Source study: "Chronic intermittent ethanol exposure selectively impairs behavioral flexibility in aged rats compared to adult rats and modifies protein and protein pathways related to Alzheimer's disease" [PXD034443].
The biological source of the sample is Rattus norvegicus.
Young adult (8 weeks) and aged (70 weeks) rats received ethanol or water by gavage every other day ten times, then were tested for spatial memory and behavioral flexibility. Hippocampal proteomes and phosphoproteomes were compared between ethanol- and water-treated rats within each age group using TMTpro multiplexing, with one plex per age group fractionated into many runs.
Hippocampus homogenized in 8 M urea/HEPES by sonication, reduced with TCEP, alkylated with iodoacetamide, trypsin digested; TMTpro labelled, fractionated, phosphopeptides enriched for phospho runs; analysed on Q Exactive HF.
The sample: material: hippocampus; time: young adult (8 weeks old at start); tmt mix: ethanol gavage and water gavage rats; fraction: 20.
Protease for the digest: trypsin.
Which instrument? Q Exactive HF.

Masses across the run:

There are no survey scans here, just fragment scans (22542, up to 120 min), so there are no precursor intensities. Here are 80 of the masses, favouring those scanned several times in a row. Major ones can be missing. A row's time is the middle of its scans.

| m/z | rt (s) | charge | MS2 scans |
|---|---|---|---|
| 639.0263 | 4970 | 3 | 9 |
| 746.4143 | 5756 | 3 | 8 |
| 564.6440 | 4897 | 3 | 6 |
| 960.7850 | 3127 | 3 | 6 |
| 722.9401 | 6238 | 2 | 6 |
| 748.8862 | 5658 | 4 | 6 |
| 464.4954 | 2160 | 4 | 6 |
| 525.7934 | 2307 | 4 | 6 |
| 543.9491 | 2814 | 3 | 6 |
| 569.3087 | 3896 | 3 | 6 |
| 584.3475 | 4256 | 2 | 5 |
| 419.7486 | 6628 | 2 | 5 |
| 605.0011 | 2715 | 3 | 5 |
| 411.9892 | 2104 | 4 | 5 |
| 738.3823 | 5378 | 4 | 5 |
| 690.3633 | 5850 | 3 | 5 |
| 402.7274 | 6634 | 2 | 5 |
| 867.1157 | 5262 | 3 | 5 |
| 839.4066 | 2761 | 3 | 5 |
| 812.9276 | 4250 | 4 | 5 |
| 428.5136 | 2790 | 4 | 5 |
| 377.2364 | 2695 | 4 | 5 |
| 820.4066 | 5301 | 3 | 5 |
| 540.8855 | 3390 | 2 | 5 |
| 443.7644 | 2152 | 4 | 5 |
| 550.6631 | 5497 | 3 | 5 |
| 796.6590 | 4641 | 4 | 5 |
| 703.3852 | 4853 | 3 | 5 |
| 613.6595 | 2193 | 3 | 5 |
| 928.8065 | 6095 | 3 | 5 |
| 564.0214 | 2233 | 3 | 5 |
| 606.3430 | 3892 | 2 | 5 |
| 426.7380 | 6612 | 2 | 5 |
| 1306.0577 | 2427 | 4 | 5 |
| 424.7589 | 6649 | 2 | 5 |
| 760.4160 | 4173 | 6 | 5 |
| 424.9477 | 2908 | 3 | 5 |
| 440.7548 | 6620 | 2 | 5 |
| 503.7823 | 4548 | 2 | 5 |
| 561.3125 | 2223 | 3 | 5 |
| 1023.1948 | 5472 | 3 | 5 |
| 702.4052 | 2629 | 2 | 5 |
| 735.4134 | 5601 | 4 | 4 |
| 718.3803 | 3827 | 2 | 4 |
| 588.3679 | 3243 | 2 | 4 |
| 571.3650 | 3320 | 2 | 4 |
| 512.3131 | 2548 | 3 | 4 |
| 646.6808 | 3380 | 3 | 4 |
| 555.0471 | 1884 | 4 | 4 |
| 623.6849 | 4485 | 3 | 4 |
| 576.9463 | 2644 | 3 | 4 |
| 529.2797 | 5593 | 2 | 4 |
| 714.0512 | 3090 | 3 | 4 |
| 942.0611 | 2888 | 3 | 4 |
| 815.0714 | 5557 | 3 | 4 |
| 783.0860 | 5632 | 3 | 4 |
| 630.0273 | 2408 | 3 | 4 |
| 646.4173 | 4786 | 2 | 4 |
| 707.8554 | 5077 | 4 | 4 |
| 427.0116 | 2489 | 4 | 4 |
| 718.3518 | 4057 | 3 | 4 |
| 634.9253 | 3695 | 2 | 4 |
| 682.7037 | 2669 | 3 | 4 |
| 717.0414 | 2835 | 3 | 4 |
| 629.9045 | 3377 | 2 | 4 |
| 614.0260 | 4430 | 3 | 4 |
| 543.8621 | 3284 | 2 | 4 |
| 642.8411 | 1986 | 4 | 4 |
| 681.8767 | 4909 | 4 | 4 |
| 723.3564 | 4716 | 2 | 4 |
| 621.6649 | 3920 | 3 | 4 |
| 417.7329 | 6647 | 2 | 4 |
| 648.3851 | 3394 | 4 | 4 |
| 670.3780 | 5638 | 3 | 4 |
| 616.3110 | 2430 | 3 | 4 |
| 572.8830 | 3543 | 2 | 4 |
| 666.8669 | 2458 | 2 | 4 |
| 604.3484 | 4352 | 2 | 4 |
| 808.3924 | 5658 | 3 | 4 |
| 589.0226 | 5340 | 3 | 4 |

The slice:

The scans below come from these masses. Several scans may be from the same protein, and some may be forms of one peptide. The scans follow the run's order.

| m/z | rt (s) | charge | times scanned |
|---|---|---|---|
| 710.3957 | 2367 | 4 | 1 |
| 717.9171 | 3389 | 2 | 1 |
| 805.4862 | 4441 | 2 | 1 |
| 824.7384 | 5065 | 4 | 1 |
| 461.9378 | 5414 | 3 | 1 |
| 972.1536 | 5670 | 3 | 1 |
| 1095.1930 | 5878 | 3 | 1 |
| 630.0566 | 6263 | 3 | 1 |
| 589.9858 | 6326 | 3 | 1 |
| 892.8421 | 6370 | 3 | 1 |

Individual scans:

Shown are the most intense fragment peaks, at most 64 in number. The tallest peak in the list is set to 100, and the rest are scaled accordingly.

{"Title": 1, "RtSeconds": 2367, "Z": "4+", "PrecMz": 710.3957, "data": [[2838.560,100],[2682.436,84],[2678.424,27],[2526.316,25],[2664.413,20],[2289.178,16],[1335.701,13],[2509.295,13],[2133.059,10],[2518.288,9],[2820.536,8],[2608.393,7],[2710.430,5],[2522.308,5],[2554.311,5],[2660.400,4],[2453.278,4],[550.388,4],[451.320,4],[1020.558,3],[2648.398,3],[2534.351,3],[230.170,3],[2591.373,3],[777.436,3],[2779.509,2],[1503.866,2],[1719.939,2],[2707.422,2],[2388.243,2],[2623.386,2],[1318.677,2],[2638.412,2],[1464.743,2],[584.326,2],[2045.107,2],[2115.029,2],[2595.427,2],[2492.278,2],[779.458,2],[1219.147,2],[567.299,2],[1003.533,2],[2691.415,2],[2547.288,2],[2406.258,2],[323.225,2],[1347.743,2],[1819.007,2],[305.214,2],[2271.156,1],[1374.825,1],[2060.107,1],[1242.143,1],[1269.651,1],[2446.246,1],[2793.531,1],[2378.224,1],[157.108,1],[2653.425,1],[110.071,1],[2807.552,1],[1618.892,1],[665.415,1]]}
Peak assignments: 305.214 = cleaved tag, 451.320 = y1, 550.388 = y2, 567.299 = b5-NH3, 584.326 = b5, 665.415 = y3, 777.436 = b7-NH3, 779.458 = y4, 1003.533 = b9-NH3, 1020.558 = b9, 1318.677 = b12-NH3, 1335.701 = b12, 1374.825 = y6, 1464.743 = b13, 1503.866 = y7, 1618.892 = y8, 1719.939 = y9, 1819.007 = y10, 2045.107 = y12, 2060.107 = b15, 2271.156 = b17-H2O, 2289.178 = b17, 2388.243 = b18, 2595.427 = y17, 2682.436 = y18, 2838.560 = precursor
Sequence: RSPSRPLPEVTDEYK[TMTpro]NDVK[TMTpro]
Estimated confidence: 99%

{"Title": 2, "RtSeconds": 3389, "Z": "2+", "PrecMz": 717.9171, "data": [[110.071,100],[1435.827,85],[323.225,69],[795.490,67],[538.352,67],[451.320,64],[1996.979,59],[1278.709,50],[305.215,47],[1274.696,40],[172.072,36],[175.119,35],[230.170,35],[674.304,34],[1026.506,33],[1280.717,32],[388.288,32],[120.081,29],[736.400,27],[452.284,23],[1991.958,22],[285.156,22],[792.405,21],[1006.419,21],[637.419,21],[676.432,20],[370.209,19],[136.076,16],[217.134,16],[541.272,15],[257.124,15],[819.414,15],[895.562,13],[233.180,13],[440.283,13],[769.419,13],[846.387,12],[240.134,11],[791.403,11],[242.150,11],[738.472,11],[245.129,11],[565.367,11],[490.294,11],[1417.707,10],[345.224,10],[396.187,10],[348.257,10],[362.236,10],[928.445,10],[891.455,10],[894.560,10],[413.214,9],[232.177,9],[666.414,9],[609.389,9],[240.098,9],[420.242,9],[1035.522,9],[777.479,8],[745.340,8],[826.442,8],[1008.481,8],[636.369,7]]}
Peak assignments: 120.081 = immonium F, 305.215 = cleaved tag, 451.320 = y1, 452.284 = b1, 565.367 = b2, 609.389 = y3, 666.414 = b3, 769.419 = y4, 826.442 = b4
Sequence: [TMTpro]-FLTC[Carbamidomethyl]GTK[TMTpro]
Estimated confidence: 90%

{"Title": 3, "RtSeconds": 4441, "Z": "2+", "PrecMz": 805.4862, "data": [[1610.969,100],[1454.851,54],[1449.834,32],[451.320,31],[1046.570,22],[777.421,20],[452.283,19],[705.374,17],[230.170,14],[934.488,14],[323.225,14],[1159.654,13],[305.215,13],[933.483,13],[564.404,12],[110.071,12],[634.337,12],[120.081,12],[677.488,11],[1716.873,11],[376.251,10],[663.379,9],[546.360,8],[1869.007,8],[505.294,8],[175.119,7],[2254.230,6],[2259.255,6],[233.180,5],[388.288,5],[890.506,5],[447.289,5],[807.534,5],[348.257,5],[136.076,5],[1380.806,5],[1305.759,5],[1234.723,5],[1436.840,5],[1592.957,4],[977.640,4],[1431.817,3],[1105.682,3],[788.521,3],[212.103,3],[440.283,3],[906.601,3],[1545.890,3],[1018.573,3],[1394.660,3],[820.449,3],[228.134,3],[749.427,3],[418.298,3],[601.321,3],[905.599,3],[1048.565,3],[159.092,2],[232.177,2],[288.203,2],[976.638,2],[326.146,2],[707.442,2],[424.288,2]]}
Peak assignments: 305.215 = cleaved tag, 348.257 = a1, 376.251 = b1, 451.320 = y1, 505.294 = b2, 564.404 = y2, 634.337 = b3, 677.488 = y3, 705.374 = b4, 788.521 = y4-H2O, 905.599 = y5, 906.601 = y5 isotope, 933.483 = b6, 934.488 = b6 isotope, 976.638 = y6, 1018.573 = a7, 1046.570 = b7, 1105.682 = y7, 1159.654 = b8, 1234.723 = y8
Sequence: [TMTpro]-AEEAVELLK[TMTpro]
Estimated confidence: 99%

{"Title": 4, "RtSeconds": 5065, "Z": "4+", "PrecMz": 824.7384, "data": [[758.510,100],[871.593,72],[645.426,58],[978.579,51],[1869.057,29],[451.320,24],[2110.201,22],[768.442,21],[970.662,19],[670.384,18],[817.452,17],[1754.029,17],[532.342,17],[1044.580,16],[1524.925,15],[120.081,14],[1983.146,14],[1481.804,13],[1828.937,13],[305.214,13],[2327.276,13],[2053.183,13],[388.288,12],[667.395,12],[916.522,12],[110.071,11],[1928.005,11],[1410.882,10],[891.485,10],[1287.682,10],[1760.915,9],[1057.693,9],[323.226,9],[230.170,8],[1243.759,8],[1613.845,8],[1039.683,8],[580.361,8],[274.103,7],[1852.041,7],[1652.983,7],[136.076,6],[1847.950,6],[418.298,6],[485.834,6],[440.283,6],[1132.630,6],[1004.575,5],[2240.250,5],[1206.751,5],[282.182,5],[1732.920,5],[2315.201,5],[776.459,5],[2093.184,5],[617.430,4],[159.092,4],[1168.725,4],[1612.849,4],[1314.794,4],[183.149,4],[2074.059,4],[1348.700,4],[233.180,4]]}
Peak assignments: 274.103 = int(SEG), 305.214 = cleaved tag, 418.298 = b1, 451.320 = y1, 532.342 = b2, 580.361 = y2, 617.430 = a3, 645.426 = b3, 667.395 = y3, 758.510 = b4, 768.442 = y4, 776.459 = int(TQNK[TMTpro]), 871.593 = b5, 970.662 = b6, 978.579 = y6, 1039.683 = b7-H2O, 1057.693 = b7, 1168.725 = b8-H2O, 1243.759 = b9, 1314.794 = b10, 1410.882 = y7, 1524.925 = y8, 1652.983 = y9, 1754.029 = y10, 1852.041 = y11-NH3, 1869.057 = y11, 2053.183 = y13, 2093.184 = y14-NH3, 2110.201 = y14
Sequence: [TMTpro]-LNIIIVSEGAIDTQNK[TMTpro]PITSEK[TMTpro]
Estimated confidence: 99%

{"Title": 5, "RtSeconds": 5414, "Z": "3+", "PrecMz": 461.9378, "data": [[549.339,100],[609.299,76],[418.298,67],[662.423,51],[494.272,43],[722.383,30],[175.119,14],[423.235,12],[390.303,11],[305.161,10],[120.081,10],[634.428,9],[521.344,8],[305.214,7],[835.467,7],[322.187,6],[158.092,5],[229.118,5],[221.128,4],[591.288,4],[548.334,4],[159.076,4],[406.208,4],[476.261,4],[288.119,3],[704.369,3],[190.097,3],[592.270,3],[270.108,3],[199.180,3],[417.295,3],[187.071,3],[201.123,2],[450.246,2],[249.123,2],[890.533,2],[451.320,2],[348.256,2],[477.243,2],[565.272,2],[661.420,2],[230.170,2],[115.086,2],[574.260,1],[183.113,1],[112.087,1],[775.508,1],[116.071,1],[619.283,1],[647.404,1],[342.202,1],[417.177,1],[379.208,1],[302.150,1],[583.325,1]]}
Peak assignments: 112.087 = immonium R-NH3, 120.081 = immonium F, 158.092 = y1-NH3, 159.076 = int(DA-CO), 175.119 = y1, 187.071 = int(DA), 201.123 = int(LD-CO), 221.128 = int(TF-CO), 229.118 = int(LD), 249.123 = int(TF), 270.108 = int(DAT-H2O), 288.119 = int(DAT), 305.161 = y2-NH3, 305.214 = cleaved tag, 322.187 = y2, 342.202 = int(LLD), 390.303 = a1, 406.208 = y3-NH3, 418.298 = b1, 423.235 = y3, 476.261 = y4-H2O, 477.243 = y4-NH3, 494.272 = y4, 521.344 = a2, 549.339 = b2, 591.288 = y5-H2O, 592.270 = y5-NH3, 609.299 = y5, 634.428 = a3, 662.423 = b3, 704.369 = y6-H2O, 722.383 = y6, 775.508 = b4, 835.467 = y7, 890.533 = b5
Sequence: [TMTpro]-LMLLDATFR
Estimated confidence: 99%

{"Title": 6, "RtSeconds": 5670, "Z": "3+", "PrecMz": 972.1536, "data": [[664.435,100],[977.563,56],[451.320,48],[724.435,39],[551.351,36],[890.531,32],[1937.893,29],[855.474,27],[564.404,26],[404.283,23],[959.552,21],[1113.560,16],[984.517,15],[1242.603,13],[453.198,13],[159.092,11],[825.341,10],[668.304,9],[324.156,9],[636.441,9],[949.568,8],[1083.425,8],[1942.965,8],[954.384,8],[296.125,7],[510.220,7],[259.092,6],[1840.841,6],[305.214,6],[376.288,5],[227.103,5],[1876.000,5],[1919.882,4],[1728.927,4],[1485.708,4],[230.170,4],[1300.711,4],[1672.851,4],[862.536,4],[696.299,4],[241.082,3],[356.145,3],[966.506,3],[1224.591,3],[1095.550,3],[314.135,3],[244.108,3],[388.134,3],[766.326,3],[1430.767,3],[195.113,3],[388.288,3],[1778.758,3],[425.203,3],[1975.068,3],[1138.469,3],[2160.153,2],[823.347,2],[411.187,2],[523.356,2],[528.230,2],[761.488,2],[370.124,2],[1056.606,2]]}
Peak assignments: 159.092 = immonium W, 195.113 = int(PP), 227.103 = int(PE), 241.082 = int(EE-H2O), 244.108 = int(GW), 259.092 = int(EE), 296.125 = int(PES-H2O), 305.214 = cleaved tag, 314.135 = int(PES), 324.156 = int(PPE), 356.145 = int(PEE), 370.124 = int(EEE-H2O), 376.288 = a1, 388.134 = int(EEE), 404.283 = b1, 411.187 = int(PESP), 451.320 = y1, 453.198 = int(PPEE), 510.220 = int(PPEEG), 523.356 = a2, 551.351 = b2, 564.404 = y2, 636.441 = a3, 664.435 = b3, 696.299 = int(PPEEGW), 724.435 = y3, 761.488 = b4, 855.474 = y4, 862.536 = a5, 890.531 = b5, 949.568 = a6, 959.552 = b6-H2O, 966.506 = y5-H2O, 977.563 = b6, 984.517 = y5, 1056.606 = b7-H2O, 1095.550 = y6-H2O, 1113.560 = y6, 1224.591 = y7-H2O, 1242.603 = y7, 1300.711 = b9, 1485.708 = y9, 1672.851 = b12, 1840.841 = y12, 1919.882 = y13-H2O, 1937.893 = y13
Sequence: [TMTpro]-VFLPESPPEEGWEEEMC[Carbamidomethyl]LK[TMTpro]
Estimated confidence: 99%

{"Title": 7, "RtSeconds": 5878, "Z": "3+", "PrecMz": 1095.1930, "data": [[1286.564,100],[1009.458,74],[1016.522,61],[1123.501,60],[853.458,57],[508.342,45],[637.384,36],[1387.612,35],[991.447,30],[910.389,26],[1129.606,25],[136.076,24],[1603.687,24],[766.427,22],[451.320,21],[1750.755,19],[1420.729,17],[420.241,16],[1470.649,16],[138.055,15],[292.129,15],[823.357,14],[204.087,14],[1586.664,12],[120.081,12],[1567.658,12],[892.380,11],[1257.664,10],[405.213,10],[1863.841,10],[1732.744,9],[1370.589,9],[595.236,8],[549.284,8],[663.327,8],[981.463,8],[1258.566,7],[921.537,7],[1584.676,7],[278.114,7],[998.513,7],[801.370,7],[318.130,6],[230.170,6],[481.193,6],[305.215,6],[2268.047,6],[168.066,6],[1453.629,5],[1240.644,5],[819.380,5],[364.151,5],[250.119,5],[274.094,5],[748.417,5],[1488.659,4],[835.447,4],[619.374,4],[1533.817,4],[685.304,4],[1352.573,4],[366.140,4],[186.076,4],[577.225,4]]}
Peak assignments: 120.081 = immonium F, 136.076 = immonium Y, 250.119 = int(NY-CO), 278.114 = int(NY), 292.129 = int(YQ), 305.215 = cleaved tag, 318.130 = int(TTD), 364.151 = int(TDF), 405.213 = int(IYQ), 420.241 = b1, 451.320 = y1, 481.193 = int(YTTD), 508.342 = y2, 549.284 = b2, 619.374 = y3-H2O, 637.384 = y3, 663.327 = b3, 748.417 = y4-H2O, 766.427 = y4, 823.357 = b4, 835.447 = y5-H2O, 853.458 = y5, 892.380 = b5-H2O, 910.389 = b5, 981.463 = a6, 991.447 = b6-H2O, 998.513 = y6-H2O, 1009.458 = b6, 1016.522 = y6, 1123.501 = b7, 1129.606 = y7, 1240.644 = y8-NH3, 1257.664 = y8, 1258.566 = a8, 1286.564 = b8, 1370.589 = b9-NH3, 1387.612 = b9, 1420.729 = y9, 1470.649 = b10-H2O, 1488.659 = b10, 1533.817 = y10, 1586.664 = b11-NH3, 1603.687 = b11, 1732.744 = b12-H2O, 1750.755 = b12, 1863.841 = b13, 2268.047 = b16
Sequence: [TMTpro]-N[Deamidated]ENC[Carbamidomethyl]SVNYTTDFIYQLYSEEGK[TMTpro]
Estimated confidence: 99%

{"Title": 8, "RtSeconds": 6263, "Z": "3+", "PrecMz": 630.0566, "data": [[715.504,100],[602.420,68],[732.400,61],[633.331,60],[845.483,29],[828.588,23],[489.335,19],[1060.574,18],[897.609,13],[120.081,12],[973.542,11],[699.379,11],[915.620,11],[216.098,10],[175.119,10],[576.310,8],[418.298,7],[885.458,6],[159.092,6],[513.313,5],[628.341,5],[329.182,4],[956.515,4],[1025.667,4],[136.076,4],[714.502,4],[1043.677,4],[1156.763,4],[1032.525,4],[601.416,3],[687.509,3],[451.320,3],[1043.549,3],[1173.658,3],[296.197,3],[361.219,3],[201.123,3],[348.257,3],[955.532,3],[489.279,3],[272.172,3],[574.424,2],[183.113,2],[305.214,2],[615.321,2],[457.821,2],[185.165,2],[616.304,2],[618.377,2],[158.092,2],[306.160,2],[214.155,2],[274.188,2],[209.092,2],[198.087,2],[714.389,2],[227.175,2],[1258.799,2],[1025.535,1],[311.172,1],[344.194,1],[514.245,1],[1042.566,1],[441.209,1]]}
Peak assignments: 158.092 = y1-NH3, 175.119 = y1, 183.113 = int(LS-H2O), 198.087 = int(SQ-H2O), 201.123 = int(LS), 216.098 = int(SQ), 227.175 = int(LL), 274.188 = y2, 305.214 = cleaved tag, 311.172 = int(LSQ-H2O), 329.182 = int(LSQ), 344.194 = y3-NH3, 361.219 = y3, 418.298 = b1, 489.279 = y4, 489.335 = b2, 574.424 = a3, 576.310 = y5, 602.420 = b3, 615.321 = y6-H2O, 616.304 = y6-NH3, 633.331 = y6, 687.509 = a4, 714.389 = y7-H2O, 715.504 = b4, 732.400 = y7, 828.588 = b5, 845.483 = y8, 897.609 = b6-H2O, 915.620 = b6, 955.532 = y9-H2O, 956.515 = y9-NH3, 973.542 = y9, 1025.667 = b7-H2O, 1042.566 = y10-H2O, 1043.549 = y10-NH3, 1043.677 = b7, 1060.574 = y10, 1156.763 = b8, 1173.658 = y11
Sequence: [TMTpro]-LALLLSQLVGSQSVR
Estimated confidence: 99%

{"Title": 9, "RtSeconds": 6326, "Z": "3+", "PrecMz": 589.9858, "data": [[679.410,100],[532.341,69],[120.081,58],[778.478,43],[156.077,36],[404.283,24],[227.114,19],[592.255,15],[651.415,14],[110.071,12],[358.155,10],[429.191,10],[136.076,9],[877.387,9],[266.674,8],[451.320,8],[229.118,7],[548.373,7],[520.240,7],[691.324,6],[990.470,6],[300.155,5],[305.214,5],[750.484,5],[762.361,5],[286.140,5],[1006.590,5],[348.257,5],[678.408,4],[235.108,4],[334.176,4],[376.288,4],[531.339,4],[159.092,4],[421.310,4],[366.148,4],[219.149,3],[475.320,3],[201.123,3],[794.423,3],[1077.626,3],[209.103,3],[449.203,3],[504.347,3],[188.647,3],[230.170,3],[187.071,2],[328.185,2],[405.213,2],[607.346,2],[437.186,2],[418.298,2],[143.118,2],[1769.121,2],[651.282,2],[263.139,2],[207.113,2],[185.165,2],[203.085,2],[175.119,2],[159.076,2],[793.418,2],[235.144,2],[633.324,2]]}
Peak assignments: 110.071 = immonium H, 120.081 = immonium F, 136.076 = immonium Y, 156.077 = y1, 159.076 = int(DA-CO), 187.071 = int(DA), 201.123 = int(ID-CO), 203.085 = int(AM), 207.113 = int(YA-CO), 209.103 = y2-H2O, 227.114 = y2, 229.118 = int(ID), 235.108 = int(YA), 235.144 = int(VY-CO), 263.139 = int(VY), 286.140 = int(DAV), 300.155 = int(IDA), 305.214 = cleaved tag, 328.185 = int(VID), 334.176 = int(AVY), 358.155 = y3, 366.148 = int(YAM), 376.288 = a1, 404.283 = b1, 405.213 = int(AVYA), 429.191 = y4, 437.186 = int(YAMA), 449.203 = int(DAVY), 504.347 = a2, 532.341 = b2, 592.255 = y5, 651.415 = a3, 679.410 = b3, 691.324 = y6, 750.484 = a4, 762.361 = y7, 778.478 = b4, 877.387 = y8, 990.470 = y9, 1006.590 = b6, 1077.626 = b7
Sequence: [TMTpro]-VQFVIDAVYAMAH
Estimated confidence: 99%

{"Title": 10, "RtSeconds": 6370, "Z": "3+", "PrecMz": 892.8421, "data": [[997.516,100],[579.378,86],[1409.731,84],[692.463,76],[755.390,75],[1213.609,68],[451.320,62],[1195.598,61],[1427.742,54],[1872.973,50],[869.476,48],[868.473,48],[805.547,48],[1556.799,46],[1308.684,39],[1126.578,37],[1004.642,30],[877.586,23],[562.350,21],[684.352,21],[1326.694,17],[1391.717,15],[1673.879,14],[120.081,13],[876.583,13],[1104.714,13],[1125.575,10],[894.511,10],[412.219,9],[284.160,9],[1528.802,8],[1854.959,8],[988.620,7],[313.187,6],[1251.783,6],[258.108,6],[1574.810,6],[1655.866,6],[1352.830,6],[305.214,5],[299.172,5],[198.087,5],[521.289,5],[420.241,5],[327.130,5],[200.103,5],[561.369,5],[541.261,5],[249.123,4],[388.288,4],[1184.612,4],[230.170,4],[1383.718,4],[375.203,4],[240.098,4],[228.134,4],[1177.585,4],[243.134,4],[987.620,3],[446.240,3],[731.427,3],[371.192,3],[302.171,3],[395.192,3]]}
Peak assignments: 120.081 = immonium F, 200.103 = int(QA), 228.134 = int(VQ), 240.098 = int(EQ-H2O), 243.134 = int(LE), 249.123 = int(TF), 258.108 = int(EQ), 284.160 = int(SLT-H2O), 299.172 = int(VQA), 302.171 = int(SLT), 305.214 = cleaved tag, 313.187 = int(QAL), 371.192 = int(LEQ), 375.203 = int(FVQ), 420.241 = b1, 446.240 = int(FVQA), 451.320 = y1, 521.289 = b2, 561.369 = y2-H2O, 562.350 = y2-NH3, 579.378 = y2, 684.352 = b3, 692.463 = y3, 755.390 = b4, 805.547 = y4, 868.473 = b5, 869.476 = b5 isotope, 876.583 = y5, 987.620 = y6-NH3, 997.516 = b6, 1004.642 = y6, 1125.575 = b7, 1854.959 = b14-NH3
Sequence: [TMTpro]-DTYALEQSLTFVQALIQK[TMTpro]
Estimated confidence: 99%

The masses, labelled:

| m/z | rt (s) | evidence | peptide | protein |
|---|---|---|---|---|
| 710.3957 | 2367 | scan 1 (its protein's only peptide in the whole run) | RSPSRPLPEVTDEYK[TMTpro]NDVK[TMTpro] | Ssb (rests on one peptide) |
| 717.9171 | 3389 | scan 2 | [TMTpro]-FLTC[Carbamidomethyl]GTK[TMTpro] | Pik3c2a |
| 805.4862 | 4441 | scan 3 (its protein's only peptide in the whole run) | [TMTpro]-AEEAVELLK[TMTpro] | Adat2 (rests on one peptide) |
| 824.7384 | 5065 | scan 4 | [TMTpro]-LNIIIVSEGAIDTQNK[TMTpro]PITSEK[TMTpro] | Pfkp |
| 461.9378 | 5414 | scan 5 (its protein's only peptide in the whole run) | [TMTpro]-LMLLDATFR | Nceh1 (rests on one peptide) |
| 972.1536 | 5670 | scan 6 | [TMTpro]-VFLPESPPEEGWEEEMC[Carbamidomethyl]LK[TMTpro] | Pfkp |
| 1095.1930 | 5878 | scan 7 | [TMTpro]-N[Deamidated]ENC[Carbamidomethyl]SVNYTTDFIYQLYSEEGK[TMTpro] | Pfkp |
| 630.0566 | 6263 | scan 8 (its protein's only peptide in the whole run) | [TMTpro]-LALLLSQLVGSQSVR | Nup98 (rests on one peptide) |
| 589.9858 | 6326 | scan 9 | [TMTpro]-VQFVIDAVYAMAH | Grm7 |
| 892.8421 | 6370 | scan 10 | [TMTpro]-DTYALEQSLTFVQALIQK[TMTpro] | Grm7 |

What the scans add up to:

- Scans 4, 6 and 7: 3 peptides of ATP-dependent 6-phosphofructokinase, platelet type (Pfkp, P47860). These scans cover residues 237-255, 266-287 and 638-659 of its 788 residues.
- Scans 9 and 10: 2 peptides of Metabotropic glutamate receptor 7 (Grm7, P35400). These scans cover residues 112-129 and 408-420 of its 915 residues.